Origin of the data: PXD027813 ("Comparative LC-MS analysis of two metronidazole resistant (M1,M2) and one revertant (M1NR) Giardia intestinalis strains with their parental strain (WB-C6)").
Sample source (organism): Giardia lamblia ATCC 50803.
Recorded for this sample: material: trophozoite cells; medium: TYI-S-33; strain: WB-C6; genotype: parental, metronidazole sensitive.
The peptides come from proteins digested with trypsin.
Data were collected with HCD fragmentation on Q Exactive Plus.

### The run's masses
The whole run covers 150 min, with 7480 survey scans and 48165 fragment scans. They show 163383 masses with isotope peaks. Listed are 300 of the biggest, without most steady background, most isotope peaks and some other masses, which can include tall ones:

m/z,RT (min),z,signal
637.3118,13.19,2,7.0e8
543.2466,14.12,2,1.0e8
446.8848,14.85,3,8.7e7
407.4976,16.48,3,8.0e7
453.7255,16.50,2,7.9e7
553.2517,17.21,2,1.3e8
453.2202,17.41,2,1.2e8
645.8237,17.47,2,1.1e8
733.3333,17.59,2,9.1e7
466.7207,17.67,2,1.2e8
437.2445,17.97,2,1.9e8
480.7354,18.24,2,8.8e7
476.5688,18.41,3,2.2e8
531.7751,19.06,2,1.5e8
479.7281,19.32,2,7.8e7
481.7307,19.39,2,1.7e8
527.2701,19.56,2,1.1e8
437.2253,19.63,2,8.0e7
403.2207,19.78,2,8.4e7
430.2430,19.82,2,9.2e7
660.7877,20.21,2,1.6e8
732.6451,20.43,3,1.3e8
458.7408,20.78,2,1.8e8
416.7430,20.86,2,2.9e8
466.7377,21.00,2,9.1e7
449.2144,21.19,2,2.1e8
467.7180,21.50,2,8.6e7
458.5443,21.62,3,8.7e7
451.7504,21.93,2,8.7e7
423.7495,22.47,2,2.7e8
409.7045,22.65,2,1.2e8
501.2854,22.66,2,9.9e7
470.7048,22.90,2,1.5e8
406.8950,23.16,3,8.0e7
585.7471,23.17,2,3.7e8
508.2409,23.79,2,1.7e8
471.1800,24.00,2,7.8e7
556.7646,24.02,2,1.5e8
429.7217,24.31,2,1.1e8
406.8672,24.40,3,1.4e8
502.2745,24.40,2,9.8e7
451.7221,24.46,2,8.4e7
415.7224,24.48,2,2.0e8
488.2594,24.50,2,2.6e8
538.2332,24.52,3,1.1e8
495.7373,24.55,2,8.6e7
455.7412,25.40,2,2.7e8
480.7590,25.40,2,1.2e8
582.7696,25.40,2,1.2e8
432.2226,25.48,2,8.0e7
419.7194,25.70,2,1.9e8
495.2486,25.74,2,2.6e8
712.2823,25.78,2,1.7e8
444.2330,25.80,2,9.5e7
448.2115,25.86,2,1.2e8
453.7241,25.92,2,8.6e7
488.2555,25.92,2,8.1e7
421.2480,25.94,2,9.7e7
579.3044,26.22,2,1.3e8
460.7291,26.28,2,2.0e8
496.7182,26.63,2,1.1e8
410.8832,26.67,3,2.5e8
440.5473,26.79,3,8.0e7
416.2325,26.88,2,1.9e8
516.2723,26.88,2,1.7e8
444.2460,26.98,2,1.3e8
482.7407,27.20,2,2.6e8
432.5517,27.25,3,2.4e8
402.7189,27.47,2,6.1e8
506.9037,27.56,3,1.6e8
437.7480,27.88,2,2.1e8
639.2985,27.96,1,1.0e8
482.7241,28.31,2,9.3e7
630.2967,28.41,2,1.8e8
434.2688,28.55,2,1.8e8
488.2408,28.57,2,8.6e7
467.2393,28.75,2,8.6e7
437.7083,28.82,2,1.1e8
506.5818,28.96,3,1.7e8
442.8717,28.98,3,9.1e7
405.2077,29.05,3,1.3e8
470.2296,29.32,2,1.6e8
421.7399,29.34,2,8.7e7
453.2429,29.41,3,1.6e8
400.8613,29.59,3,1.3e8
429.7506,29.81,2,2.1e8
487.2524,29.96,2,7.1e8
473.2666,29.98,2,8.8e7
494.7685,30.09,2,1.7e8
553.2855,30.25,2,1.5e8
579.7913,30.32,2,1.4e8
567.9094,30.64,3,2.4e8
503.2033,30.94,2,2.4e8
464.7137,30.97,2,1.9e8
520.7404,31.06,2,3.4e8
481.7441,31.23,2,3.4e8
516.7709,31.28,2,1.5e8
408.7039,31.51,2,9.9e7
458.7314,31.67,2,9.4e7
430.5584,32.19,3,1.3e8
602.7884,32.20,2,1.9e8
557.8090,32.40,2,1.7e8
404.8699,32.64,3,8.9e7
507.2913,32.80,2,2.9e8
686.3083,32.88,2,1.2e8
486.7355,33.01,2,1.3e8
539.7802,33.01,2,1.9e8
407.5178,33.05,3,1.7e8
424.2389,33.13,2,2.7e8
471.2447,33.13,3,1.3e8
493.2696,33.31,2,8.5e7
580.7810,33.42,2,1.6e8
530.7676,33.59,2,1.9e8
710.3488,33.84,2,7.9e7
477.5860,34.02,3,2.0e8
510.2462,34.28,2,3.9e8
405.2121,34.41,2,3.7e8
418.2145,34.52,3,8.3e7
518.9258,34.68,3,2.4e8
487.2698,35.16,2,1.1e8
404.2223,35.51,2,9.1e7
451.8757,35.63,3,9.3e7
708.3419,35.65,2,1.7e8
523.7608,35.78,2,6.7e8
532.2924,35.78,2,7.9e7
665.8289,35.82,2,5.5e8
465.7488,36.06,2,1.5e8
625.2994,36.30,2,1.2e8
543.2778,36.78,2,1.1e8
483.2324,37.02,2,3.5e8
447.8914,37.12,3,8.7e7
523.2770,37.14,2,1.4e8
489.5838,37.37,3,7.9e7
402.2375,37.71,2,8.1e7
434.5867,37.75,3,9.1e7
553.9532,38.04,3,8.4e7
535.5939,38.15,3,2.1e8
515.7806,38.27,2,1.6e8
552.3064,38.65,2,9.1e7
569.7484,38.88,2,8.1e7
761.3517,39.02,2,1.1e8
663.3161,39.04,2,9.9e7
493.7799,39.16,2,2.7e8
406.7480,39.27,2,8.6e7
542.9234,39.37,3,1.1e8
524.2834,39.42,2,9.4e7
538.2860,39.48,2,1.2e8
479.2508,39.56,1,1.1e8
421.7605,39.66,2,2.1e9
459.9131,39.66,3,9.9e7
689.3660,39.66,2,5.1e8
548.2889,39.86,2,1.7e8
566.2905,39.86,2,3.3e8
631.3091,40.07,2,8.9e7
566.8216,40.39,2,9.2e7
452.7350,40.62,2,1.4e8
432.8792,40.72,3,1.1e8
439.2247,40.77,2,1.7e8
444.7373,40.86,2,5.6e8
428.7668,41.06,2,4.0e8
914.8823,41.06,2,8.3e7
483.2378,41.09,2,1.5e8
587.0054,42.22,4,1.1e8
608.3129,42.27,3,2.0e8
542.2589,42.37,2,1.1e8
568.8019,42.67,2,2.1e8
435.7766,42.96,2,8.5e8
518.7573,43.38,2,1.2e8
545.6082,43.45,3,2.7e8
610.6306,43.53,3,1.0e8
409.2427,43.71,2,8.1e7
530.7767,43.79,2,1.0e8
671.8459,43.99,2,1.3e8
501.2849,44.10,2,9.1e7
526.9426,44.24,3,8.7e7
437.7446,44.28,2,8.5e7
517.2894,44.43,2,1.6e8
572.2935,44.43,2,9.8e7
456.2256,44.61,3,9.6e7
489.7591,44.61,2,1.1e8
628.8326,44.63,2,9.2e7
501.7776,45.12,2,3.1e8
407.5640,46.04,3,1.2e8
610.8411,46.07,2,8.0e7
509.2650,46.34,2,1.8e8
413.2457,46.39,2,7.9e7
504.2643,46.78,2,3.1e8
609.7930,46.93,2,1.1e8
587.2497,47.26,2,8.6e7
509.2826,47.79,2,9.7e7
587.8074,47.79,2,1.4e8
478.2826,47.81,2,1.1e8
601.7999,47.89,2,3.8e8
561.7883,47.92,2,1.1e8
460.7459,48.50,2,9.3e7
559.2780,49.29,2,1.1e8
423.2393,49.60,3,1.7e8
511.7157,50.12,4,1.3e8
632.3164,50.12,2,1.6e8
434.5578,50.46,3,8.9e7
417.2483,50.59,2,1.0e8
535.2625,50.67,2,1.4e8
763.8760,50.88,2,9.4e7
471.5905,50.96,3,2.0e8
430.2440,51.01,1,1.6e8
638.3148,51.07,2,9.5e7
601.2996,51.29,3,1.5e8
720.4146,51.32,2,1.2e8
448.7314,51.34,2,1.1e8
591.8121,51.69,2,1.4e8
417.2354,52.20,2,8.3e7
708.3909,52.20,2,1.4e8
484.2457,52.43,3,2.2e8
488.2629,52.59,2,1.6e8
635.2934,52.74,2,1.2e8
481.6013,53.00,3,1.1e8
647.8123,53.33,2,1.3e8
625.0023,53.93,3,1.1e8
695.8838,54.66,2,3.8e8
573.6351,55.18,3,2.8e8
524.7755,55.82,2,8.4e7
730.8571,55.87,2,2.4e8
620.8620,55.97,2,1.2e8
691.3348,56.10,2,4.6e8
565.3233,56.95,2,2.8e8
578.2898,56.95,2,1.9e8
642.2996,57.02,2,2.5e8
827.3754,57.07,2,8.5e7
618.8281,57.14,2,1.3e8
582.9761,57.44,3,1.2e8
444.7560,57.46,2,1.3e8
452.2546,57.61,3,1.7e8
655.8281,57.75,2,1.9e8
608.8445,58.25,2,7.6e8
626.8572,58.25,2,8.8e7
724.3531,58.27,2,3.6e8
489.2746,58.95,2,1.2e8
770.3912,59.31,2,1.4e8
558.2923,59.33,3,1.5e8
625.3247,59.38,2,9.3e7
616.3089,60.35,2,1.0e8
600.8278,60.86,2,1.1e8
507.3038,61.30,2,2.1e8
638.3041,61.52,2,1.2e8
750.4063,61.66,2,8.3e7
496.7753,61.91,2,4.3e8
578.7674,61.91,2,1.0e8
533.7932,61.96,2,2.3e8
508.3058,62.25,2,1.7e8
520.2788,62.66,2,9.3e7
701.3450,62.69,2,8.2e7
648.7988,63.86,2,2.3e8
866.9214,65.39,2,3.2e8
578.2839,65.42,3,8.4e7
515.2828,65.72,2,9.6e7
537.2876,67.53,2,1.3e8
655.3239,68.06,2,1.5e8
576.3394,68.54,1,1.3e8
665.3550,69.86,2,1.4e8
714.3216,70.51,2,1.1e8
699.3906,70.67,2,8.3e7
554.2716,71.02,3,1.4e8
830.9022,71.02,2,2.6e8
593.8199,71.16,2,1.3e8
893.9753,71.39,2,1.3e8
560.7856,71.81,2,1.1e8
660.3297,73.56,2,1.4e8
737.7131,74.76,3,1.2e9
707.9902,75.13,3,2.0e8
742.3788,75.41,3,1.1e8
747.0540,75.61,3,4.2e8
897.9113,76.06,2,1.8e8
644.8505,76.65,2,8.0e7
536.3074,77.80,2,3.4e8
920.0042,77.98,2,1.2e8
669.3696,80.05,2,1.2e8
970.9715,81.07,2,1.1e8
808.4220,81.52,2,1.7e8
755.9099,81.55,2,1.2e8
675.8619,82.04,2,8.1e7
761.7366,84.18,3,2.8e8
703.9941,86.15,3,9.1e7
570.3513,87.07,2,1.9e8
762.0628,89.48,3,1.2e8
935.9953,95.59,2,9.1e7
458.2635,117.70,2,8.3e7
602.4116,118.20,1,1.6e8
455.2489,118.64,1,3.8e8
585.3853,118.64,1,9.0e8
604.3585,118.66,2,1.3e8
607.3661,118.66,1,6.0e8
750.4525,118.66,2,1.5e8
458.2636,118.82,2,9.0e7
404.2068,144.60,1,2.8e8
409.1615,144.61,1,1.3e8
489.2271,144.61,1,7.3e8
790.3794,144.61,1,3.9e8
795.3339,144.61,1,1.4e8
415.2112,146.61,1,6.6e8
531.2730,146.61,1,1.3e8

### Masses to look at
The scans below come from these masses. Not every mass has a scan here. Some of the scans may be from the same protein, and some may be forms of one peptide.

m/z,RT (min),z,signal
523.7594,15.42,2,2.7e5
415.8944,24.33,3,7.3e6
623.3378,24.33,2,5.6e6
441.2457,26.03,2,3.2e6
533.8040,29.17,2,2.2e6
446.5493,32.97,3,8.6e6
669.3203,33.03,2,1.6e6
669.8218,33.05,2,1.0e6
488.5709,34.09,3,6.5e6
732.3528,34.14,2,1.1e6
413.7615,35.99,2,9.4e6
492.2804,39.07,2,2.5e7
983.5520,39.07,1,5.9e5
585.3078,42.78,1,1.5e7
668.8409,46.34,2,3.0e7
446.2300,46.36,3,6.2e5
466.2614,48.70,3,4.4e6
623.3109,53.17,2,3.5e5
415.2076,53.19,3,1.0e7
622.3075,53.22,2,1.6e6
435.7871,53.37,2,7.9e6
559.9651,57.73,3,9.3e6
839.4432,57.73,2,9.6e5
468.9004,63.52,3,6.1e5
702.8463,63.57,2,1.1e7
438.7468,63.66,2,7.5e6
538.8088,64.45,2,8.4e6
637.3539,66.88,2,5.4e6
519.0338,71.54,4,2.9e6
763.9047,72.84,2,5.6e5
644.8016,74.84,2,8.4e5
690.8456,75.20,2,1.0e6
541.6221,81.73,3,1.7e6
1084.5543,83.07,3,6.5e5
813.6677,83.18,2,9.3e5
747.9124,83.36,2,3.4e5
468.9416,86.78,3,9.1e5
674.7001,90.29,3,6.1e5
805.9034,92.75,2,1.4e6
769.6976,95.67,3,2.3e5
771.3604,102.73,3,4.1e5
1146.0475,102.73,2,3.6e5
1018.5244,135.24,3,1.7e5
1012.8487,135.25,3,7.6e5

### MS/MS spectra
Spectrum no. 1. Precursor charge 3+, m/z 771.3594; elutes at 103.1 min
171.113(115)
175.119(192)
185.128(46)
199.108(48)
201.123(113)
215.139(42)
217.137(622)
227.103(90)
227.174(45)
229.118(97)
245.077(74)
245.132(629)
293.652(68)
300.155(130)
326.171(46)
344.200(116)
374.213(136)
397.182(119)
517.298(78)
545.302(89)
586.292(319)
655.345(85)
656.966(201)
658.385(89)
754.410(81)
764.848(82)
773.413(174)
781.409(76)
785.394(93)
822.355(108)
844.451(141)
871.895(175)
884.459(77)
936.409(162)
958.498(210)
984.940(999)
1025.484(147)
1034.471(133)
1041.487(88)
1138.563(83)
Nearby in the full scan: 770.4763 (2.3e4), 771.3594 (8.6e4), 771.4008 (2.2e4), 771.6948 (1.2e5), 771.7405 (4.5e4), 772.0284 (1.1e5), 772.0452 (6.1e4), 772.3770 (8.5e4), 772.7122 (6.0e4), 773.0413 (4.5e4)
Assignment: MIVPEVDC[Carbamidomethyl]IFSDVAQPDQAR, carrying a sodium ion in place of a proton (+21.982 Da) at an undetermined site
Posterior probability: 0.90
Identified fragments: 175.119 y1, 374.213 y3, 586.292 y5, 293.652 y5++, 785.394 y7, 884.459 y8, 764.848 y13++, 822.355 y14++, 871.895 y15++, 936.409 y16++, 984.940 y17++, 656.966 y17+++, 1034.471 y18++, 245.132 b2, 344.200 b3, 1025.484 y18-H2O++, 217.137 a2, 171.113 int(VA), 199.108 int(PE-CO), 201.123 int(EV-CO), 227.103 int(PE), 229.118 int(EV), 326.171 int(VPE)

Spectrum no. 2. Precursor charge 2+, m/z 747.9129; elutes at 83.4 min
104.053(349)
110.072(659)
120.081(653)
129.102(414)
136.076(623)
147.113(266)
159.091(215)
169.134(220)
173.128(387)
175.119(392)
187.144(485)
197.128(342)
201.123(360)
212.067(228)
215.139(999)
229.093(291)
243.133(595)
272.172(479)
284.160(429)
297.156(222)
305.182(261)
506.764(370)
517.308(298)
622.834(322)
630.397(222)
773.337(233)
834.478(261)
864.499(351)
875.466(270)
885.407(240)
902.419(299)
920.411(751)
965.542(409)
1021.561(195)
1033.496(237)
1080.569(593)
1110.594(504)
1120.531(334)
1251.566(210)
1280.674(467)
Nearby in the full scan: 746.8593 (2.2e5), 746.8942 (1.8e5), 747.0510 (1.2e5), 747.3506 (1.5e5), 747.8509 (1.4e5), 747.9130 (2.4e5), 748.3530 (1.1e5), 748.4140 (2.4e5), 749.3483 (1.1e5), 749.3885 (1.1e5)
Assignment: LTSLDTSFITLQR
Posterior probability: 0.99
Identified fragments: 175.119 y1, 517.308 y4, 630.397 y5, 864.499 y7, 965.542 y8, 1080.569 y9, 1280.674 y11, 215.139 b2, 197.128 b2-H2O, 284.160 b3-H2O, 187.144 a2, 120.081 imm F

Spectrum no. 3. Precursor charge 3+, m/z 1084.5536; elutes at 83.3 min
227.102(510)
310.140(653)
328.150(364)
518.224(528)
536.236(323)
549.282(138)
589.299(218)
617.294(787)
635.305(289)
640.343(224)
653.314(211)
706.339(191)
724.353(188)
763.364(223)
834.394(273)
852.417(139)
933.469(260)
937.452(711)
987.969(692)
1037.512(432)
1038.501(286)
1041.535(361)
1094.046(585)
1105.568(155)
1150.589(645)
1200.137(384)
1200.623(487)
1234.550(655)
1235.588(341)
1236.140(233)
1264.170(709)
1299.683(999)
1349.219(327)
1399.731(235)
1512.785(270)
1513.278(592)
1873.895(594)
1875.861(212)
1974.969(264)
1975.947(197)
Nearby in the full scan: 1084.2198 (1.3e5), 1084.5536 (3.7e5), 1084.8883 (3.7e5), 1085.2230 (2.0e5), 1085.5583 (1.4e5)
Assignment: EPPETVAGAVILVTPQGQTKPC[Carbamidomethyl]EVAELC[Carbamidomethyl]TR with an M+1 precursor
Posterior probability: 0.90
Identified fragments: 549.282 y4, 1234.550 y10, 1873.895 y16, 937.452 y16++, 1974.969 y17, 987.969 y17++, 1037.512 y18++, 1094.046 y19++, 1150.589 y20++, 1200.137 y21++, 1264.170 y23++, 1299.683 y24++, 1349.219 y25++, 1399.731 y26++, 1512.785 y28++, 227.102 b2, 653.314 b6, 724.353 b7, 852.417 b9, 536.236 b5-H2O, 635.305 b6-H2O, 706.339 b7-H2O, 763.364 b8-H2O, 834.394 b9-H2O, 933.469 b10-H2O, 310.140 int(PET-H2O), 328.150 int(PET), 640.343 int(PQGQTK), 1513.278 y28++ isotope

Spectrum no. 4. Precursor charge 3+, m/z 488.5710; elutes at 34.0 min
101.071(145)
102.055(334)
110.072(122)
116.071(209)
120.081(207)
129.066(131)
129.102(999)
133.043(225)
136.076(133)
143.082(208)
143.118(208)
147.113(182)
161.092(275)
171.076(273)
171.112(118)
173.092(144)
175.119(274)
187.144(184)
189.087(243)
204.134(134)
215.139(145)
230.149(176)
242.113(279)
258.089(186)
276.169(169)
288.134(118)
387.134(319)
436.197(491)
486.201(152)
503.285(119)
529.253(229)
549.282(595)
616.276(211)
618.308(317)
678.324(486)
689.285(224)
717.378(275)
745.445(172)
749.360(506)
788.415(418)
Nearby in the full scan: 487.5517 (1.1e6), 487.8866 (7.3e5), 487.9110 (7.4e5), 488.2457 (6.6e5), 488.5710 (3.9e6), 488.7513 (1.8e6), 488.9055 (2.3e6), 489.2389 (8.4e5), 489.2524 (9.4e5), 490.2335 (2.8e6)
Assignment: TKPC[Carbamidomethyl]EVAELC[Carbamidomethyl]TR
Posterior probability: 0.99
Identified fragments: 175.119 y1, 276.169 y2, 436.197 y3, 549.282 y4, 678.324 y5, 749.360 y6, 230.149 b2, 616.276 b5, 387.134 int(PC[Carbamidomethyl]E), 486.201 int(PC[Carbamidomethyl]EV), 102.055 imm E, 133.043 imm C(cam)

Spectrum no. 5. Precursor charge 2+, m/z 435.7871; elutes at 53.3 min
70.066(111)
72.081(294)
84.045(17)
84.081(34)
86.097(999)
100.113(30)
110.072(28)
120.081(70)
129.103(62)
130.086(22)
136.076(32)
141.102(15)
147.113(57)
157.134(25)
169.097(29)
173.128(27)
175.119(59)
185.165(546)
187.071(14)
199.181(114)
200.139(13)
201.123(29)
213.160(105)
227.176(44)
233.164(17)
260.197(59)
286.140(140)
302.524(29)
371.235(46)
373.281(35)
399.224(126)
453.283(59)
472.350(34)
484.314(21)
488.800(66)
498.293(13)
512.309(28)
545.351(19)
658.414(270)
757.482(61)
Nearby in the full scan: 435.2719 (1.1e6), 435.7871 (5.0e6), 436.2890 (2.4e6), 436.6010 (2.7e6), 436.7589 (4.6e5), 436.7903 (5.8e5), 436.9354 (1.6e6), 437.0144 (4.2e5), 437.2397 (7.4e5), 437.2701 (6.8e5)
Assignment: LVGEVLIK
Posterior probability: 0.99
Identified fragments: 147.113 y1, 260.197 y2, 373.281 y3, 472.350 y4, 658.414 y6, 757.482 y7, 213.160 b2, 399.224 b4, 498.293 b5, 129.103 y1-H2O, 130.086 y1-NH3, 185.165 a2, 187.071 int(GE), 199.181 int(LI-CO), 227.176 int(LI), 286.140 int(VGE), 72.081 imm V, 84.045 imm E-H2O, 84.081 imm K-NH3, 86.097 imm L/I

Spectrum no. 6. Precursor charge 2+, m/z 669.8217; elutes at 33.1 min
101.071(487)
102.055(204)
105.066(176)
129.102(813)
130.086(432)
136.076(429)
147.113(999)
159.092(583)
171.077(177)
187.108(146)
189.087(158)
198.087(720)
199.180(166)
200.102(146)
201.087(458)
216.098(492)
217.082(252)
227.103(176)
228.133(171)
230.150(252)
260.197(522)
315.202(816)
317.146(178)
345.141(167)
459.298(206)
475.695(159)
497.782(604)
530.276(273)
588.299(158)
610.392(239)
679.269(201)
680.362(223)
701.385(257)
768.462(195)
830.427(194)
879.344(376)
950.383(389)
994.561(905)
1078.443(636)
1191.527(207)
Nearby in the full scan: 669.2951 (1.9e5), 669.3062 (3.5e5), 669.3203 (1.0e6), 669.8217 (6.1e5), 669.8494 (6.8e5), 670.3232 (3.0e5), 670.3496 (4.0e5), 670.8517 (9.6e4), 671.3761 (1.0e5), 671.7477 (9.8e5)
Assignment: YDREDAEAQLK with an M+1 precursor
Posterior probability: 0.99
Identified fragments: 147.113 y1, 260.197 y2, 459.298 y4, 530.276 y9++, 679.269 b5, 879.344 b7, 950.383 b8, 475.695 b8++, 1078.443 b9, 1191.527 b10, 129.102 y1-H2O, 130.086 y1-NH3, 101.071 imm Q, 102.055 imm E, 136.076 imm Y

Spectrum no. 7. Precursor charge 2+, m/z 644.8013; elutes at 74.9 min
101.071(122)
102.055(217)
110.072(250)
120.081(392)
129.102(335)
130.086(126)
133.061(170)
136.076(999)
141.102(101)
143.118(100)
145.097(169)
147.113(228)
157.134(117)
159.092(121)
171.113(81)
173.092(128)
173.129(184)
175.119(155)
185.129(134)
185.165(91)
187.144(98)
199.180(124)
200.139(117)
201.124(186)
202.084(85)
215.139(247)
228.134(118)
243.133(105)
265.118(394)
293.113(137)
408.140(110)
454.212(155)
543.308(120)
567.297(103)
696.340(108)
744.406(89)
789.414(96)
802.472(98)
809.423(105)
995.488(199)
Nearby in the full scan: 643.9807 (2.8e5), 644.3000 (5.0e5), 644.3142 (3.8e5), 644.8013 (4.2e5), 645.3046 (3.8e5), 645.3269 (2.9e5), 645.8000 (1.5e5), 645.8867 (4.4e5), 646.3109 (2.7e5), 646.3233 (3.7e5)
Assignment: YEDALEIC[Carbamidomethyl]FK with an M+1 precursor
Posterior probability: 0.99
Identified fragments: 147.113 y1, 454.212 y3, 567.297 y4, 696.340 y5, 809.423 y6, 995.488 y8, 293.113 b2, 408.140 b3, 129.102 y1-H2O, 130.086 y1-NH3, 265.118 a2, 157.134 int(AL-CO), 185.129 int(AL), 215.139 int(LE-CO), 243.133 int(LE), 102.055 imm E, 120.081 imm F, 136.076 imm Y

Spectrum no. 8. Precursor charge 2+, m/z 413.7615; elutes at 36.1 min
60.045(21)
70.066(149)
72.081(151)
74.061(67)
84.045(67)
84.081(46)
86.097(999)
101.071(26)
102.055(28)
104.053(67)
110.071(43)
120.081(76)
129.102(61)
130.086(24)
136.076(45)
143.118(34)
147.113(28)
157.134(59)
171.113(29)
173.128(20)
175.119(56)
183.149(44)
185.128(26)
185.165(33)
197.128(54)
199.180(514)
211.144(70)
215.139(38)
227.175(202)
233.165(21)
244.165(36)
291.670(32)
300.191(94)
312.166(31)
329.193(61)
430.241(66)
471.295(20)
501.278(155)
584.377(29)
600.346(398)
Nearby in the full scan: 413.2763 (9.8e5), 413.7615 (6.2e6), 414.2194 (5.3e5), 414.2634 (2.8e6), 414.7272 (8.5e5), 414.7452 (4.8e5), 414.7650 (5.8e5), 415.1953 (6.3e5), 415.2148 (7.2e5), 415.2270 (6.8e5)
Assignment: no peptide assigned

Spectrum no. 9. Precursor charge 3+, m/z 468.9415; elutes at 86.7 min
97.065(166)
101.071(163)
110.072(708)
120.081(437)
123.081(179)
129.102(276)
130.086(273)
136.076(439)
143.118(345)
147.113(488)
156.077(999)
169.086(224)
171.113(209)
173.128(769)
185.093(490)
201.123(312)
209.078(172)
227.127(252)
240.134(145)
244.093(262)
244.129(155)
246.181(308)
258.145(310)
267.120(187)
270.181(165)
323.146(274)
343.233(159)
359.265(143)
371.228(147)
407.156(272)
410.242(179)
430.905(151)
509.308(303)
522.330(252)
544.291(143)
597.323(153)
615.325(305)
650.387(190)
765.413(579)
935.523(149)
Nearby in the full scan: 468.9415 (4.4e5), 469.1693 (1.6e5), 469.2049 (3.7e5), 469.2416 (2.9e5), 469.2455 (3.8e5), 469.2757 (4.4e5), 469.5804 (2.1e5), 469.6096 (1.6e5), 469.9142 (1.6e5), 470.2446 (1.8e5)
Assignment: unassigned

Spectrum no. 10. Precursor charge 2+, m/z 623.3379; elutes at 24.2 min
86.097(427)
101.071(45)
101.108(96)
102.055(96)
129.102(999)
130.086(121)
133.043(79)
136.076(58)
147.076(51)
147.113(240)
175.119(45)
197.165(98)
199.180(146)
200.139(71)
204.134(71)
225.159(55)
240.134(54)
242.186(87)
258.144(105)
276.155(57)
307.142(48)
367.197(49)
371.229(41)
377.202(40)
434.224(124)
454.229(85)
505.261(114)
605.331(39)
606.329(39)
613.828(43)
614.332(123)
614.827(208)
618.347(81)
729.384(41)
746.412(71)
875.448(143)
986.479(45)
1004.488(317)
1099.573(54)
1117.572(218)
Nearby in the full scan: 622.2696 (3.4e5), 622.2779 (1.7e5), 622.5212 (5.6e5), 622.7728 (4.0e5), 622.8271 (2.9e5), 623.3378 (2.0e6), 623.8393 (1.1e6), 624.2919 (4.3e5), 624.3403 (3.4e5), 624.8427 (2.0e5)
Assignment: KLEEQLAGTEK
Posterior probability: 0.99
Identified fragments: 147.113 y1, 276.155 y2, 377.202 y3, 434.224 y4, 505.261 y5, 618.347 y6, 875.448 y8, 1004.488 y9, 1117.572 y10, 242.186 b2, 371.229 b3, 1099.573 b10, 129.102 y1-H2O, 130.086 y1-NH3, 258.144 y2-H2O, 729.384 y7-NH3, 986.479 y9-H2O, 225.159 b2-NH3, 101.108 a1, 614.332 precursor-H2O++, 614.827 precursor-NH3++, 86.097 imm L/I, 101.071 imm Q, 102.055 imm E

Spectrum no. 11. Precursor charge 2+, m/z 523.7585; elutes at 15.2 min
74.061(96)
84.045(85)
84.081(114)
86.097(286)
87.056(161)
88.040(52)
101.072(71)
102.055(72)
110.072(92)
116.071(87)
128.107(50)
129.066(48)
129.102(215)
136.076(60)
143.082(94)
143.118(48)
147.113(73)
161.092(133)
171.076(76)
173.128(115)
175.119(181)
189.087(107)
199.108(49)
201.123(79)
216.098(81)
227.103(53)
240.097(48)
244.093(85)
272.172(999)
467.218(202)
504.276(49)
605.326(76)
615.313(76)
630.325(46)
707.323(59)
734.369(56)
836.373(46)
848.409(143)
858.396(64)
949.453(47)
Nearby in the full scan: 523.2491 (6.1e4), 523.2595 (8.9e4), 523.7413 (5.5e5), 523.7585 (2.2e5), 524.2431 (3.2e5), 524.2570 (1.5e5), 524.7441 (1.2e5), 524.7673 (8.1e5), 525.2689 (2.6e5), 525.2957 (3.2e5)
Assignment: IPEGTGSTER
Posterior probability: 0.90
Identified fragments: 175.119 y1, 707.323 y7, 836.373 y8, 467.218 y9++, 74.061 imm T, 84.045 imm E-H2O, 86.097 imm L/I, 102.055 imm E

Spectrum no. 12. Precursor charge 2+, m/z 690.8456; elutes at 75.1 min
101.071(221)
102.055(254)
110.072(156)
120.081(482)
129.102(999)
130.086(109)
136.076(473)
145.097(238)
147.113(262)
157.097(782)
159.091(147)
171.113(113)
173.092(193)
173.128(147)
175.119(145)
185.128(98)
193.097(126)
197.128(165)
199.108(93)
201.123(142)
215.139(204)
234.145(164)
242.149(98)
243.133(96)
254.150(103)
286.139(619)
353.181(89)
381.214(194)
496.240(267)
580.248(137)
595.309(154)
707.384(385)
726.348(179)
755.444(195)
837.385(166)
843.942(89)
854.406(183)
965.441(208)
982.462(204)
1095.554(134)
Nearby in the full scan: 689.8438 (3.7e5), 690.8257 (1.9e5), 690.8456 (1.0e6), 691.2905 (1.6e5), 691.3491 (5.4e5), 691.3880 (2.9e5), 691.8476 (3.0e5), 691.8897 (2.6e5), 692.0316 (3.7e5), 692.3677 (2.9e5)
Assignment: GVEIQQMVDFSK
Posterior probability: 0.99
Identified fragments: 147.113 y1, 234.145 y2, 381.214 y3, 496.240 y4, 595.309 y5, 726.348 y6, 854.406 y7, 982.462 y8, 1095.554 y9, 157.097 b2, 286.139 b3, 130.086 y1-NH3, 837.385 y7-NH3, 965.441 y8-NH3, 129.102 a2, 215.139 int(EI-CO), 242.149 int(IQ), 243.133 int(EI), 101.071 imm Q, 102.055 imm E, 120.081 imm F

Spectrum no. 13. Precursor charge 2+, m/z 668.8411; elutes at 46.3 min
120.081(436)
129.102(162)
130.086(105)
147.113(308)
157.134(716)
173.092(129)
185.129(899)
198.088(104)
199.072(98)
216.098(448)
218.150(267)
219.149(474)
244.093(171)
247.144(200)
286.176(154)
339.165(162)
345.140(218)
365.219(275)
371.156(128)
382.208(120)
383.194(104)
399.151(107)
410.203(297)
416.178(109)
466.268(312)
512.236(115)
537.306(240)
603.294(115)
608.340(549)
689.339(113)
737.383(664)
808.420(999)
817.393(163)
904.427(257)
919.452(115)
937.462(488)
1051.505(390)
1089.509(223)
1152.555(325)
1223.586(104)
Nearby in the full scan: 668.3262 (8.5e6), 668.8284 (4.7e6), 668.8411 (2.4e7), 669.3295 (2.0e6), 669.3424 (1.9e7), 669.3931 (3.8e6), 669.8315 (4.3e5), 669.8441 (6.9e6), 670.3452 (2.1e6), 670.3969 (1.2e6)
Assignment: LATNEAEAATFAK
Posterior probability: 0.99
Identified fragments: 147.113 y1, 218.150 y2, 365.219 y3, 466.268 y4, 537.306 y5, 608.340 y6, 737.383 y7, 808.420 y8, 937.462 y9, 1051.505 y10, 1152.555 y11, 1223.586 y12, 185.129 b2, 286.176 b3, 129.102 y1-H2O, 130.086 y1-NH3, 919.452 y9-H2O, 603.294 y12-H2O++, 382.208 b4-H2O, 383.194 b4-NH3, 512.236 b5-NH3, 157.134 a2, 173.092 int(AT), 198.088 int(TN-H2O), 216.098 int(TN), 244.093 int(NE), 345.140 int(TNE), 416.178 int(ATNE), 120.081 imm F

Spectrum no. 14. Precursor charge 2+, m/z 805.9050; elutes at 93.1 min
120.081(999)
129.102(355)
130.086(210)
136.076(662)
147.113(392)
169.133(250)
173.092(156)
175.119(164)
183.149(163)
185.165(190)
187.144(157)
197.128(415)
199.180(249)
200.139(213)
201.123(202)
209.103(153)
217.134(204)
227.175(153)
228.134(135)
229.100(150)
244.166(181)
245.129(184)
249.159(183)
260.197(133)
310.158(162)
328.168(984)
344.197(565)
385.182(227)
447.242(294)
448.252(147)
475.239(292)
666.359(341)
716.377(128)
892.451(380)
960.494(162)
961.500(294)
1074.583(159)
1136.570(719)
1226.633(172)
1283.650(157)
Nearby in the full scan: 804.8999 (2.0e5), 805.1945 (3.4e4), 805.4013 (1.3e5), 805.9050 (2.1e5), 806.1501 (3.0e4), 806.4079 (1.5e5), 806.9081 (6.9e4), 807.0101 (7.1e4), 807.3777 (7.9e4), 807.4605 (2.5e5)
Assignment: MPVFPFPEPAIHATG
Posterior probability: 0.90
Identified fragments: 385.182 y4, 666.359 y7, 892.451 y9, 1136.570 y11, 1283.650 y12, 229.100 b2, 328.168 b3, 475.239 b4, 1226.633 b11, 310.158 b3-H2O, 447.242 a4, 169.133 int(PV-CO), 173.092 int(AT), 197.128 int(PV), 209.103 int(HA), 217.134 int(FP-CO), 245.129 int(FP), 344.197 int(PVF), 120.081 imm F

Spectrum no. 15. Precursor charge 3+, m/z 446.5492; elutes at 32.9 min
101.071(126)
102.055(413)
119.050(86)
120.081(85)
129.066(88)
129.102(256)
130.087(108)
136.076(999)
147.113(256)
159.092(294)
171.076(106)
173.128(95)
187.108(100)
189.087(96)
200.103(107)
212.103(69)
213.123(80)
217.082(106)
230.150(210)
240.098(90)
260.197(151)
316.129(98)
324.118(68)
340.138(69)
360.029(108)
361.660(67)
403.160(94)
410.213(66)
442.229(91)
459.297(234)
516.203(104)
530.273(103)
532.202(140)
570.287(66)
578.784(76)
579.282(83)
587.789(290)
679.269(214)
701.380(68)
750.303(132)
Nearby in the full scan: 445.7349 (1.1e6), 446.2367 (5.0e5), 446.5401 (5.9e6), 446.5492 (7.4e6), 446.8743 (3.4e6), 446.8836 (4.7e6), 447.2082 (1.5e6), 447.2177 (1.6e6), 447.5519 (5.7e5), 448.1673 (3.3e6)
Assignment: YDREDAEAQLK
Posterior probability: 0.99
Identified fragments: 147.113 y1, 260.197 y2, 459.297 y4, 230.150 y4++, 530.273 y9++, 587.789 y10++, 679.269 b5, 340.138 b5++, 750.303 b6, 129.102 y1-H2O, 130.087 y1-NH3, 578.784 y10-H2O++, 200.103 int(AQ), 442.229 int(EAQL), 516.203 int(DRED), 101.071 imm Q, 102.055 imm E, 136.076 imm Y, 579.282 y10-H2O++ isotope

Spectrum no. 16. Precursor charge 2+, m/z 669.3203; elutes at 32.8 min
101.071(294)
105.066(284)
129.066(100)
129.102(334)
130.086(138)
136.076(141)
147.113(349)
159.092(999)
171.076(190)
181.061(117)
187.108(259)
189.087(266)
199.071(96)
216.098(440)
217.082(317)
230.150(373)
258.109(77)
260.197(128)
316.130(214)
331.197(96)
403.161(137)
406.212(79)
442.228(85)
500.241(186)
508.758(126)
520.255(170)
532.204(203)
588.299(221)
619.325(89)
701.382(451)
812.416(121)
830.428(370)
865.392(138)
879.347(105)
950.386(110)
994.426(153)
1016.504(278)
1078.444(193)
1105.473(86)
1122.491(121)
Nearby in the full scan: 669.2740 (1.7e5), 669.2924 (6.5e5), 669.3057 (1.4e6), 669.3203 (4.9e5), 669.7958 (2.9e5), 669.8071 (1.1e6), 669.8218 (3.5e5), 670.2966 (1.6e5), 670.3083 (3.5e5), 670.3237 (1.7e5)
Assignment: YDREDAEAQLK
Posterior probability: 0.90
Identified fragments: 147.113 y1, 260.197 y2, 879.347 b7, 950.386 b8, 1078.444 b9, 129.102 y1-H2O, 130.086 y1-NH3, 101.071 imm Q, 136.076 imm Y
Probable co-eluting peptide: SQQEDMVNMQK/2 at m/z 669.29, with 216.098 b2, 406.212 y3, 520.255 y4, 619.325 y5, 865.392 y7, 1122.491 y9

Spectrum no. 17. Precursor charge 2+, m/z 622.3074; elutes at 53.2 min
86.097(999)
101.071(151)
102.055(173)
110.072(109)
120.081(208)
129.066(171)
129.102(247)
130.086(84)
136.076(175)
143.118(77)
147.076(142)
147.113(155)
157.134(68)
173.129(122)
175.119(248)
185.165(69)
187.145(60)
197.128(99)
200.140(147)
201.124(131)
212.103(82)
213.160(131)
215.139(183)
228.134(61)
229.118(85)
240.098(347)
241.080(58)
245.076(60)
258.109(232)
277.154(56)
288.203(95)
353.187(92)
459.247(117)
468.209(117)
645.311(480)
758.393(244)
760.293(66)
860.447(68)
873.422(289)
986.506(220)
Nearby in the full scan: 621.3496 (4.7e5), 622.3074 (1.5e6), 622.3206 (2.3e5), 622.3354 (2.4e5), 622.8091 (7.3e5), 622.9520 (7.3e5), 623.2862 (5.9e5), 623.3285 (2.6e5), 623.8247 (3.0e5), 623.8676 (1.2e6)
Assignment: EQLDIGEFHR
Posterior probability: 0.99
Identified fragments: 175.119 y1, 459.247 y3, 645.311 y5, 758.393 y6, 873.422 y7, 986.506 y8, 258.109 b2, 240.098 b2-H2O, 241.080 b2-NH3, 468.209 b4-H2O, 102.055 a1, 201.124 int(LD-CO), 229.118 int(LD), 86.097 imm L/I, 101.071 imm Q, 110.072 imm H, 120.081 imm F

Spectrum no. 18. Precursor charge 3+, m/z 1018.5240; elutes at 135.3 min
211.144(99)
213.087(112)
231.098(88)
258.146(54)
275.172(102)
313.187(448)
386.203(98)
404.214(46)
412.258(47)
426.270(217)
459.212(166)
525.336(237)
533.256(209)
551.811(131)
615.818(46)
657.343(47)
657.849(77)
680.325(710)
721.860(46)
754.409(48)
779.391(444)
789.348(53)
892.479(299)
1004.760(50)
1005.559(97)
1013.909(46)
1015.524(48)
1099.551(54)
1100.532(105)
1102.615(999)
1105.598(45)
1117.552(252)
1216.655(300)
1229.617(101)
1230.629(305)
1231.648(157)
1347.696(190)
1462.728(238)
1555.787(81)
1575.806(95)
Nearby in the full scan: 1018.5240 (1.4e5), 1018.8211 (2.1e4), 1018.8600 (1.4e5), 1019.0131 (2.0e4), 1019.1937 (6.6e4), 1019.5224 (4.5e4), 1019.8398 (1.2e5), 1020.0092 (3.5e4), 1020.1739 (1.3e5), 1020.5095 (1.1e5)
Assignment: LAQLVNDFSEITELDM[Oxidation]NPLLVFEEQK with an M+2 precursor
Posterior probability: 0.90
Identified fragments: 275.172 y2, 404.214 y3, 533.256 y4, 680.325 y5, 779.391 y6, 892.479 y7, 1005.559 y8, 1102.615 y9, 551.811 y9++, 1216.655 y10, 313.187 b3, 426.270 b4, 525.336 b5, 754.409 b7, 1117.552 b10, 1230.629 b11, 258.146 y2-NH3, 386.203 y3-H2O, 1099.551 b10-H2O, 1100.532 b10-NH3, 1555.787 b14-H2O, 211.144 int(PL), 213.087 int(TE-H2O), 231.098 int(TE), 412.258 int(AQLV), 459.212 int(TELD)

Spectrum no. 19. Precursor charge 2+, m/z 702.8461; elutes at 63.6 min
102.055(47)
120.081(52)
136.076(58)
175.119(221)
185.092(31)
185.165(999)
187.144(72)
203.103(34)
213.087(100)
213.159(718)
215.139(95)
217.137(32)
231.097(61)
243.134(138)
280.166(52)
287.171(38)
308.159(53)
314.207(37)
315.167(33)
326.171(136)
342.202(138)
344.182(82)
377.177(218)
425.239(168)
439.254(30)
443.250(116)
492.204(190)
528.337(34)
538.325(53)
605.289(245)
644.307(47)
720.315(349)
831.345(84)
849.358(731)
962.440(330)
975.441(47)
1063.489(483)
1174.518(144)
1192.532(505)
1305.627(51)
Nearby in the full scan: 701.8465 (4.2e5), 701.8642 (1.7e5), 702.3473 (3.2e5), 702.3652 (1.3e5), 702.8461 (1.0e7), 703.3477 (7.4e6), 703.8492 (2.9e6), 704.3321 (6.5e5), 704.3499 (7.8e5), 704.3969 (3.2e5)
Assignment: VLETIEDIDSDR
Posterior probability: 0.99
Identified fragments: 175.119 y1, 377.177 y3, 492.204 y4, 605.289 y5, 720.315 y6, 849.358 y7, 962.440 y8, 1063.489 y9, 1192.532 y10, 1305.627 y11, 213.159 b2, 342.202 b3, 443.250 b4, 831.345 y7-H2O, 1174.518 y10-H2O, 644.307 y11-H2O++, 425.239 b4-H2O, 538.325 b5-H2O, 185.165 a2, 314.207 a3, 187.144 int(TI-CO), 203.103 int(ET-CO), 213.087 int(ET-H2O), 215.139 int(TI), 231.097 int(ET), 243.134 int(LE), 326.171 int(LET-H2O), 344.182 int(LET), 102.055 imm E

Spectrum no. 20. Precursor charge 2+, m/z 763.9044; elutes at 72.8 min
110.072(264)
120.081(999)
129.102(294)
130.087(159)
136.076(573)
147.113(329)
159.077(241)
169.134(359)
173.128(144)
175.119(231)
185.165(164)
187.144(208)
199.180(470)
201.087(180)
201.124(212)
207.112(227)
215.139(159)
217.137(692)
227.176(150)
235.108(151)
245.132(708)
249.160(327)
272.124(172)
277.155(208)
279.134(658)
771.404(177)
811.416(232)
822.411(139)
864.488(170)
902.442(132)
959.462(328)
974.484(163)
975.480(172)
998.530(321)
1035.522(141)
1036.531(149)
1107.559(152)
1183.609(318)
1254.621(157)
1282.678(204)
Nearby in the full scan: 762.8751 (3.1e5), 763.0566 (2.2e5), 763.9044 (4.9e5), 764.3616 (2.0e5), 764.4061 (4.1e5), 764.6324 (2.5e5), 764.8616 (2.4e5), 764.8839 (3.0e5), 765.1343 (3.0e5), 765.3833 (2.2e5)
Assignment: IMVGQGGIYANYIK
Posterior probability: 0.90
Identified fragments: 147.113 y1, 771.404 y6, 998.530 y9, 1183.609 y11, 1282.678 y12, 245.132 b2, 129.102 y1-H2O, 130.087 y1-NH3, 902.442 b9-NH3, 217.137 a2, 136.076 imm Y

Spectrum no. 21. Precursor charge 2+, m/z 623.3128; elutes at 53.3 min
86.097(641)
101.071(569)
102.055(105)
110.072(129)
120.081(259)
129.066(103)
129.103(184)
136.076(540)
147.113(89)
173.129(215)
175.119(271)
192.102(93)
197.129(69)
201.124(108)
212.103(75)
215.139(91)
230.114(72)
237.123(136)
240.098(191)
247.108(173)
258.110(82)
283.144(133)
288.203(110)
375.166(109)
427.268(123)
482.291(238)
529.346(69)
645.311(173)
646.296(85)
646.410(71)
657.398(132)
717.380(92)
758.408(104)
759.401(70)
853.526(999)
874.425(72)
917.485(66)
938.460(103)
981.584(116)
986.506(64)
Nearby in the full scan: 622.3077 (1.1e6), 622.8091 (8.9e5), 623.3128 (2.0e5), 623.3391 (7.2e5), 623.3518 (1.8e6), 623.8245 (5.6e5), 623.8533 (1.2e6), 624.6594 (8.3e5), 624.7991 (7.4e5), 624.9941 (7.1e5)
Assignment: EQLDIGEFHR with an M+2 precursor
Posterior probability: 0.55
Also possible: something else 0.45
Identified fragments: 175.119 y1, 645.311 y5, 986.506 y8, 258.110 b2, 240.098 b2-H2O, 102.055 a1, 230.114 a2, 86.097 imm L/I, 101.071 imm Q, 110.072 imm H, 120.081 imm F

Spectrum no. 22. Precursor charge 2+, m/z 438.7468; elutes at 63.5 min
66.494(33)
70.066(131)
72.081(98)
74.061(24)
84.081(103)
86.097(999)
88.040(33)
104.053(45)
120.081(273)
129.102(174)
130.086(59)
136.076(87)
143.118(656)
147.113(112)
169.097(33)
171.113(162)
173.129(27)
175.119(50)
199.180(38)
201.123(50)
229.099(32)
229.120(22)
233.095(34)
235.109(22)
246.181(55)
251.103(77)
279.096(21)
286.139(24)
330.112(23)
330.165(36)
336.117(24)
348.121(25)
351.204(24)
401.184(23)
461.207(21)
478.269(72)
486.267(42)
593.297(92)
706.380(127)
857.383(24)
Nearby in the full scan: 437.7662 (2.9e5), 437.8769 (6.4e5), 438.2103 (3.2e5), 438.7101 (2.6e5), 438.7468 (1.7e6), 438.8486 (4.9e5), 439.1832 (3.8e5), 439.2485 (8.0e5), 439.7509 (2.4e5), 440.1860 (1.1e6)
Assignment: GLLDTMVK
Posterior probability: 0.99
Identified fragments: 147.113 y1, 246.181 y2, 478.269 y4, 593.297 y5, 706.380 y6, 171.113 b2, 129.102 y1-H2O, 130.086 y1-NH3, 143.118 a2, 201.123 int(LD-CO), 229.120 int(LD), 233.095 int(TM), 330.112 int(DTM-H2O), 330.165 int(LDT), 348.121 int(DTM), 461.207 int(LDTM), 72.081 imm V, 74.061 imm T, 84.081 imm K-NH3, 86.097 imm L/I, 88.040 imm D, 104.053 imm M

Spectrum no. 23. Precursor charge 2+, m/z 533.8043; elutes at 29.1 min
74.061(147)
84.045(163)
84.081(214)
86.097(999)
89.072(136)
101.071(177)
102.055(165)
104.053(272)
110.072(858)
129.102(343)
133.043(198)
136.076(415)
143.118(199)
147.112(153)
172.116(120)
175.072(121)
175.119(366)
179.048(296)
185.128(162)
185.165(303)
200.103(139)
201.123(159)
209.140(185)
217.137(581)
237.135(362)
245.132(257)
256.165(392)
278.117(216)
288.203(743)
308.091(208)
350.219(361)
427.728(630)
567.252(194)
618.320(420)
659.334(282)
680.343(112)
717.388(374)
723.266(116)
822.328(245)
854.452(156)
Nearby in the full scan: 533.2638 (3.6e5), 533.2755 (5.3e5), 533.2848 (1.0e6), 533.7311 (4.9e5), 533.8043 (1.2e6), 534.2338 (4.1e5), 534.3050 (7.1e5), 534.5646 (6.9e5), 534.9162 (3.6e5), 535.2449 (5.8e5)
Assignment: LVHVTNDLR
Posterior probability: 0.99
Identified fragments: 175.119 y1, 288.203 y2, 618.320 y5, 717.388 y6, 854.452 y7, 427.728 y7++, 350.219 b3, 185.165 a2, 201.123 int(VT), 209.140 int(VH-CO), 237.135 int(VH), 74.061 imm T, 86.097 imm L/I, 110.072 imm H

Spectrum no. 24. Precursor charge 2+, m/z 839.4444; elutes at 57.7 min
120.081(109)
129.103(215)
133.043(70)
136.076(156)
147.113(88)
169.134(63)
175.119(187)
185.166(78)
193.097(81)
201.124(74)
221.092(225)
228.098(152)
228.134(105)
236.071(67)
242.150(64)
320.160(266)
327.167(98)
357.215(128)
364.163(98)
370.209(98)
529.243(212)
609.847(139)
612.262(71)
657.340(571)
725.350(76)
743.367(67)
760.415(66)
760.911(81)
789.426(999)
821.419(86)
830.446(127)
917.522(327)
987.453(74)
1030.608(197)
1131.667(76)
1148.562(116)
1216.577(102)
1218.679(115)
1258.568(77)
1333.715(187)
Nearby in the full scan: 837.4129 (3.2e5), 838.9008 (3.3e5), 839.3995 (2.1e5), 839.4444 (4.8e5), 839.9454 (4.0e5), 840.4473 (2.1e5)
Assignment: ASSVDSTLKPEAVFAR
Posterior probability: 0.99
Identified fragments: 175.119 y1, 789.426 y7, 917.522 y8, 1030.608 y9, 1218.679 y11, 609.847 y11++, 1333.715 y12, 760.415 y14++, 228.098 b3-H2O, 327.167 b4-H2O, 830.446 precursor-H2O++, 120.081 imm F, 760.911 y14++ isotope

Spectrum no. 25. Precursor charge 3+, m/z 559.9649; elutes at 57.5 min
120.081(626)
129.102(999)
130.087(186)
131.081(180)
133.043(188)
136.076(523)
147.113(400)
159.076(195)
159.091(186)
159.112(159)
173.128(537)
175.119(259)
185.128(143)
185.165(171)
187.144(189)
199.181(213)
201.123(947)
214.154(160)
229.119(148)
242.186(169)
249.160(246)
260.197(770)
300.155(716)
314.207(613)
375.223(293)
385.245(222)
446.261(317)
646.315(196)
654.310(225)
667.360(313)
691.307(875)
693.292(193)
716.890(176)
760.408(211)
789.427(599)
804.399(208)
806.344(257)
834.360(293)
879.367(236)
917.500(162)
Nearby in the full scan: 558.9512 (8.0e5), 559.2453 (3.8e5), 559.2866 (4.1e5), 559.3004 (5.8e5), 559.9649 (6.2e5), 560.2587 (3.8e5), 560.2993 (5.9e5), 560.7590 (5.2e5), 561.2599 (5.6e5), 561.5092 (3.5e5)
Same neutral mass as scan 24, at another charge and at about the same time. Recurring here: that scan's y1, y7 and y14++.
Assignment: ASSVDSTLKPEAVFAR
Posterior probability: 0.90
Identified fragments: 175.119 y1, 789.427 y7, 667.360 y12++, 716.890 y13++, 760.408 y14++, 159.076 b2, 131.081 a2, 120.081 imm F

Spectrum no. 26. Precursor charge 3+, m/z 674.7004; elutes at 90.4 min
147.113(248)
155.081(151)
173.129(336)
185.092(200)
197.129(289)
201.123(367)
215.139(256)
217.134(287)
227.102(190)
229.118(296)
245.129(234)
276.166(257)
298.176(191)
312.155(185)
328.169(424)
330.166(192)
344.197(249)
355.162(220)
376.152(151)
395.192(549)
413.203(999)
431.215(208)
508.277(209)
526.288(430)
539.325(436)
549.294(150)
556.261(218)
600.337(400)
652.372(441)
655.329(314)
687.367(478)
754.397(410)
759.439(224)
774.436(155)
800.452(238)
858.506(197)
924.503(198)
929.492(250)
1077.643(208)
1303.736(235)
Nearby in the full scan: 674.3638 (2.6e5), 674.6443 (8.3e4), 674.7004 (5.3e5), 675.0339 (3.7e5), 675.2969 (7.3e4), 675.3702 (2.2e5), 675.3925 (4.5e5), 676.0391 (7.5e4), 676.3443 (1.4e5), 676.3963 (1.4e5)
Compared with scan 14, the neutral mass is about 411.28 Da heavier. Recurring here: that scan's b3. Shifted by that mass: that scan's y7 to 1077.643 (y11 here), y9 to 1303.736 (y13 here).
Assignment: MPVFPFPEPAIHATGAVLK
Posterior probability: 0.90
Identified fragments: 147.113 y1, 1077.643 y11, 539.325 y11++, 1303.736 y13, 652.372 y13++, 774.436 y15++, 328.169 b3, 929.492 b18-H2O++, 344.197 int(PVF), 395.192 int(PEPA), 508.277 int(PEPAI)
Probable co-eluting peptide: DPTEIVVIGPAELSPEQVK/3 at m/z 674.36, with 556.261 b5, 600.337 y5, 655.329 b6, 687.367 y6, 754.397 b7, 800.452 y7, 924.503 b9

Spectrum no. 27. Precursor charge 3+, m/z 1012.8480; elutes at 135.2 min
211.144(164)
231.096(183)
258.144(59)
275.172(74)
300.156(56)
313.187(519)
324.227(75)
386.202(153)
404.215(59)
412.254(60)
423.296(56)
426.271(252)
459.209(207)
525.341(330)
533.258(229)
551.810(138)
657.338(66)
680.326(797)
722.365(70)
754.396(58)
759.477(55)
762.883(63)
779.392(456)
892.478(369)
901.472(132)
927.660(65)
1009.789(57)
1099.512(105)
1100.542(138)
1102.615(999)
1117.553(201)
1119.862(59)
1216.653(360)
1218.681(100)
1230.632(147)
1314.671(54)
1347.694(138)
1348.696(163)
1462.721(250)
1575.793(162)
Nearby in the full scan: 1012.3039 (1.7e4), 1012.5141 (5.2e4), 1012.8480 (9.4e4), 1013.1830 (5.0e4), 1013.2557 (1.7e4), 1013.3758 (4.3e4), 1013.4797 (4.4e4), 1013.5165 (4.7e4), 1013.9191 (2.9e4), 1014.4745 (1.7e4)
Assignment: LAQLVNDFSEITELDMNPLLVFEEQK with an M+1 precursor
Posterior probability: 0.99
Identified fragments: 275.172 y2, 404.215 y3, 533.258 y4, 680.326 y5, 779.392 y6, 892.478 y7, 1102.615 y9, 551.810 y9++, 1216.653 y10, 1347.694 y11, 1462.721 y12, 1575.793 y13, 313.187 b3, 426.271 b4, 525.341 b5, 901.472 b8, 1117.553 b10, 1230.632 b11, 258.144 y2-NH3, 386.202 y3-H2O, 1314.671 b12-NH3, 211.144 int(PL), 231.096 int(TE), 324.227 int(PLL), 412.254 int(AQLV), 423.296 int(PLLV), 459.209 int(TELD), 1348.696 y11 isotope

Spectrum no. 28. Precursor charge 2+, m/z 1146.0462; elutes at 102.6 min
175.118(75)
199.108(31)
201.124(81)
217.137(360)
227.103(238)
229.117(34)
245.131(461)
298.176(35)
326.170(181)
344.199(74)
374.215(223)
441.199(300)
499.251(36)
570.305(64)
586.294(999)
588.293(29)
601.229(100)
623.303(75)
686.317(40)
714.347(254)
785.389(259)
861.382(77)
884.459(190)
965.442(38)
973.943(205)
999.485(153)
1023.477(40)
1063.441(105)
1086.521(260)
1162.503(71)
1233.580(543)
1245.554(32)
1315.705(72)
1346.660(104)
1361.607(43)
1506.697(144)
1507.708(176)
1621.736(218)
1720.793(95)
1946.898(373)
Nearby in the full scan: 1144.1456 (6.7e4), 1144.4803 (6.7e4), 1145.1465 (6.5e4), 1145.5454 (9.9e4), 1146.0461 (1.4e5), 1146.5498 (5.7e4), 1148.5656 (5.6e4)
Assignment: MIVPEVDC[Carbamidomethyl]IFSDVAQPDQAR with an M+1 precursor
Posterior probability: 0.99
Identified fragments: 175.118 y1, 374.215 y3, 586.294 y5, 714.347 y6, 785.389 y7, 884.459 y8, 999.485 y9, 1086.521 y10, 1233.580 y11, 1346.660 y12, 1506.697 y13, 1621.736 y14, 1720.793 y15, 1946.898 y17, 973.943 y17++, 1023.477 y18++, 245.131 b2, 344.199 b3, 570.305 b5, 965.442 y17-NH3++, 217.137 a2, 199.108 int(PE-CO), 201.124 int(EV-CO), 227.103 int(PE), 229.117 int(EV), 326.170 int(VPE), 441.199 int(PEVD), 601.229 int(PEVDC[Carbamidomethyl]), 1507.708 y13 isotope

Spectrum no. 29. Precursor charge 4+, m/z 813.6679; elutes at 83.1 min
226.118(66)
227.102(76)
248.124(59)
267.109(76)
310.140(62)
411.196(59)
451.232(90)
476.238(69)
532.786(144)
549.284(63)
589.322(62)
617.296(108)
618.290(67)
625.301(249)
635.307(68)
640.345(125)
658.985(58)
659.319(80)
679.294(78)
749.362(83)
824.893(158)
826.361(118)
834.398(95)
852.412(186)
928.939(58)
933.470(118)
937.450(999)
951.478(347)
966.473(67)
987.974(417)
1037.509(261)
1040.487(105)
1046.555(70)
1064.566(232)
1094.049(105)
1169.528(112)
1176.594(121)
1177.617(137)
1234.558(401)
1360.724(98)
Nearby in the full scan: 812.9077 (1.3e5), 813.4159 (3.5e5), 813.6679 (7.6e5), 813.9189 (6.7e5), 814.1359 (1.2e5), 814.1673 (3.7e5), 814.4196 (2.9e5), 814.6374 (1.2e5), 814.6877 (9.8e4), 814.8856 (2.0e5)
Assignment: EPPETVAGAVILVTPQGQTKPC[Carbamidomethyl]EVAELC[Carbamidomethyl]TR with an M+1 precursor
Posterior probability: 0.90
Identified fragments: 549.284 y4, 749.362 y6, 1234.558 y10, 824.893 y14++, 937.450 y16++, 625.301 y16+++, 987.974 y17++, 658.985 y17+++, 1037.509 y18++, 1094.049 y19++, 227.102 b2, 852.412 b9, 951.478 b10, 1064.566 b11, 928.939 y16-NH3++, 635.307 b6-H2O, 834.398 b9-H2O, 933.470 b10-H2O, 1046.555 b11-H2O, 226.118 int(PQ), 411.196 int(PQGQ), 640.345 int(PQGQTK), 659.319 y17+++ isotope

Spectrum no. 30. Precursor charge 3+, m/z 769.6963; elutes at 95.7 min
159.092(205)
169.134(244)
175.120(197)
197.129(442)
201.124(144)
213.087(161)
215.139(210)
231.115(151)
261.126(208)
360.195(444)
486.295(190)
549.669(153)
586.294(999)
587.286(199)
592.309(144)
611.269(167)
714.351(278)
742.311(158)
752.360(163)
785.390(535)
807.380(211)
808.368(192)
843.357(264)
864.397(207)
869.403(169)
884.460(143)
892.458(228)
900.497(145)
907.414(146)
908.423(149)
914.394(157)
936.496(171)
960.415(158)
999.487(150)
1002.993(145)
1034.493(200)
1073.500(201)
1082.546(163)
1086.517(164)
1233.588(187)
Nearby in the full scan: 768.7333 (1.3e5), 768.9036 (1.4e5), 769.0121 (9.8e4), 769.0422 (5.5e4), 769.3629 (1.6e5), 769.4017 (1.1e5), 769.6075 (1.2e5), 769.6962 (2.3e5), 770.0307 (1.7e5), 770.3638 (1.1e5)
Assignment: M[Oxidation]IVPEVDC[Carbamidomethyl]IFSDVAQPDQAR with an M+1 precursor
Posterior probability: 0.99
Identified fragments: 175.120 y1, 714.351 y6, 785.390 y7, 884.460 y8, 999.487 y9, 1086.517 y10, 1233.588 y11, 261.126 b2, 360.195 b3, 586.294 b5, 960.415 b8, 1073.500 b9, 197.129 b2-CH4SO, 213.087 int(PD)

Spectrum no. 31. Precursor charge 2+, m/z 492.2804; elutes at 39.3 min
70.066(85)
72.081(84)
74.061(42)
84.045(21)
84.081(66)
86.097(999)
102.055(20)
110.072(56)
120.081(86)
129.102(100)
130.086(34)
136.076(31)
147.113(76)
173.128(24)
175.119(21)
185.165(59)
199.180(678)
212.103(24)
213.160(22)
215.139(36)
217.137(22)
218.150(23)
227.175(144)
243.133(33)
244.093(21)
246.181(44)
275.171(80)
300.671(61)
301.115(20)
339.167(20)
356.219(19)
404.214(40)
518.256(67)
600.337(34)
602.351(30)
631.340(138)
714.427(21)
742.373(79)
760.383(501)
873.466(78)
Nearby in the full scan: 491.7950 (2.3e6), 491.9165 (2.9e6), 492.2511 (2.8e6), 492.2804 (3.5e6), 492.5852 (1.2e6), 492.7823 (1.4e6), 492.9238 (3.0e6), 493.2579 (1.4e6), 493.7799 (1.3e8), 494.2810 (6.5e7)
Assignment: NPGIAAVDVK
Posterior probability: 0.90
Identified fragments: 147.113 y1, 246.181 y2, 602.351 y6, 212.103 b2, 129.102 y1-H2O, 130.086 y1-NH3, 70.066 imm P, 72.081 imm V, 84.081 imm K-NH3, 86.097 imm L/I

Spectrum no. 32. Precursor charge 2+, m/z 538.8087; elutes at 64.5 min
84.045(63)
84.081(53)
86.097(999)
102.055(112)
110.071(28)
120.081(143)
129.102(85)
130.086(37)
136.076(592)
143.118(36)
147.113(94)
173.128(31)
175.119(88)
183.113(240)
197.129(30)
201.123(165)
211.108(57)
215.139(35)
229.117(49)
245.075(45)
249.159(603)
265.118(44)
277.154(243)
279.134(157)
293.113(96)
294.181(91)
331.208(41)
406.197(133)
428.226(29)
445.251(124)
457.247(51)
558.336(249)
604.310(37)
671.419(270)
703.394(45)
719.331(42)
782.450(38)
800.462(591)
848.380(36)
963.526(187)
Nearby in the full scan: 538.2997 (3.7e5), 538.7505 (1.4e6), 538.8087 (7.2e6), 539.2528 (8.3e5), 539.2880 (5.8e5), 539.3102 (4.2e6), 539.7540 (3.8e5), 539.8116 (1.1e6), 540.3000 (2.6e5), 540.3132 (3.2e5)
Assignment: IYEILNGVR
Posterior probability: 0.99
Identified fragments: 175.119 y1, 331.208 y3, 445.251 y4, 558.336 y5, 671.419 y6, 800.462 y7, 963.526 y8, 277.154 b2, 406.197 b3, 428.226 y4-NH3, 782.450 y7-H2O, 249.159 a2, 265.118 int(YE-CO), 293.113 int(YE), 84.045 imm E-H2O, 86.097 imm L/I, 102.055 imm E, 136.076 imm Y

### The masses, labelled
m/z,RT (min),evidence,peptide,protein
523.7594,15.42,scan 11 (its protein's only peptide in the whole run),IPEGTGSTER,Uncharacterized protein (A8B933) (rests on one peptide)
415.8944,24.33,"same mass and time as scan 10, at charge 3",KLEEQLAGTEK,Prefoldin subunit 2 (A8BM24)
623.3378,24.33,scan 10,KLEEQLAGTEK,Prefoldin subunit 2 (A8BM24)
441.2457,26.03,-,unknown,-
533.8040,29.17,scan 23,LVHVTNDLR,Prefoldin subunit 2 (A8BM24)
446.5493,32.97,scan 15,YDREDAEAQLK,Acetyl-CoA synthetase (A0A644F3U0)
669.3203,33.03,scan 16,YDREDAEAQLK,Acetyl-CoA synthetase (A0A644F3U0)
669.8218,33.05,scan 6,YDREDAEAQLK with an M+1 precursor,Acetyl-CoA synthetase (A0A644F3U0)
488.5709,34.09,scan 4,TKPC[Carbamidomethyl]EVAELC[Carbamidomethyl]TR,Acetyl-CoA synthetase (A0A644F3U0)
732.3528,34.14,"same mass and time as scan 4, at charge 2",TKPC[Carbamidomethyl]EVAELC[Carbamidomethyl]TR,Acetyl-CoA synthetase (A0A644F3U0)
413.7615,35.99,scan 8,unknown,-
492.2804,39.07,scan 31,NPGIAAVDVK,Acetyl-CoA synthetase (A0A644F3U0)
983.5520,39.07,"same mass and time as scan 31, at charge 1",NPGIAAVDVK,Acetyl-CoA synthetase (A0A644F3U0)
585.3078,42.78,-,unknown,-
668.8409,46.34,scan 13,LATNEAEAATFAK,Acetyl-CoA synthetase (A0A644F3U0)
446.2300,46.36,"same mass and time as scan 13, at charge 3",LATNEAEAATFAK,Acetyl-CoA synthetase (A0A644F3U0)
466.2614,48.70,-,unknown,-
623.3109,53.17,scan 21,EQLDIGEFHR with an M+2 precursor (uncertain),"rRNA 2'-O-methyltransferase fibrillarin (Q24957), if the peptide is right"
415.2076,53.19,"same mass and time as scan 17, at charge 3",EQLDIGEFHR,rRNA 2'-O-methyltransferase fibrillarin (Q24957)
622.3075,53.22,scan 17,EQLDIGEFHR,rRNA 2'-O-methyltransferase fibrillarin (Q24957)
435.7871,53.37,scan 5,LVGEVLIK,Prefoldin subunit 2 (A8BM24)
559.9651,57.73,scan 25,ASSVDSTLKPEAVFAR,rRNA 2'-O-methyltransferase fibrillarin (Q24957)
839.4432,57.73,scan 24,ASSVDSTLKPEAVFAR,rRNA 2'-O-methyltransferase fibrillarin (Q24957)
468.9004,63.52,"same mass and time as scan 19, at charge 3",VLETIEDIDSDR,Prefoldin subunit 2 (A8BM24)
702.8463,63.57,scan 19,VLETIEDIDSDR,Prefoldin subunit 2 (A8BM24)
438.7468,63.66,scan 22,GLLDTMVK,Acetyl-CoA synthetase (A0A644F3U0)
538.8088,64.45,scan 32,IYEILNGVR,Acetyl-CoA synthetase (A0A644F3U0)
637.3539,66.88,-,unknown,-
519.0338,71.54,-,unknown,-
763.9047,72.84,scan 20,IMVGQGGIYANYIK,Acetyl-CoA synthetase (A0A644F3U0)
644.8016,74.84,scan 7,YEDALEIC[Carbamidomethyl]FK with an M+1 precursor,Acetyl-CoA synthetase (A0A644F3U0)
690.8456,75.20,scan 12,GVEIQQMVDFSK,Acetyl-CoA synthetase (A0A644F3U0)
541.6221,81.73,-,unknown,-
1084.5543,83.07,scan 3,EPPETVAGAVILVTPQGQTKPC[Carbamidomethyl]EVAELC[Carbamidomethyl]TR with an M+1 precursor,Acetyl-CoA synthetase (A0A644F3U0)
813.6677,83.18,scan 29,EPPETVAGAVILVTPQGQTKPC[Carbamidomethyl]EVAELC[Carbamidomethyl]TR with an M+1 precursor,Acetyl-CoA synthetase (A0A644F3U0)
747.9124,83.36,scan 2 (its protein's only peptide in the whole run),LTSLDTSFITLQR,Ribosome biogenesis protein (A8BRB4) (rests on one peptide)
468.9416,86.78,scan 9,unknown,-
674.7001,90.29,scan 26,MPVFPFPEPAIHATGAVLK,Acetyl-CoA synthetase (A0A644F3U0)
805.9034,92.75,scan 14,MPVFPFPEPAIHATG,Acetyl-CoA synthetase (A0A644F3U0)
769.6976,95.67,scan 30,M[Oxidation]IVPEVDC[Carbamidomethyl]IFSDVAQPDQAR with an M+1 precursor,rRNA 2'-O-methyltransferase fibrillarin (Q24957)
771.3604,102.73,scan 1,MIVPEVDC[Carbamidomethyl]IFSDVAQPDQAR + a sodium ion in place of a proton (+21.982 Da) (site open),rRNA 2'-O-methyltransferase fibrillarin (Q24957)
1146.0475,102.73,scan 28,MIVPEVDC[Carbamidomethyl]IFSDVAQPDQAR with an M+1 precursor,rRNA 2'-O-methyltransferase fibrillarin (Q24957)
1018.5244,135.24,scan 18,LAQLVNDFSEITELDM[Oxidation]NPLLVFEEQK with an M+2 precursor,Acetyl-CoA synthetase (A0A644F3U0)
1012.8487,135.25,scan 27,LAQLVNDFSEITELDMNPLLVFEEQK with an M+1 precursor,Acetyl-CoA synthetase (A0A644F3U0)

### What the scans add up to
- Scans 1, 17, 24, 25, 28 and 30: 3 peptides of rRNA 2'-O-methyltransferase fibrillarin (Q24957). These scans cover residues 234-253, 275-290 and 304-313 of its 327 residues. Scan 21 may belong here too.
- Scans 3, 4, 6, 7, 12, 13, 14, 15, 16, 18, 20, 22, 26, 27, 29, 31 and 32: 13 peptides of Acetyl-CoA synthetase (GL50803_0013608, A0A644F3U0). These scans cover residues 359-398, 430-448, 509-521, 578-589, 610-623, 633-643, 647-655, 664-697 and 701-710 of its 715 residues.
- Scans 5, 10, 19 and 23: 4 peptides of Prefoldin subunit 2 (GL50803_0011713, A8BM24). These scans cover residues 27-35, 40-51, 56-63 and 86-96 of its 108 residues.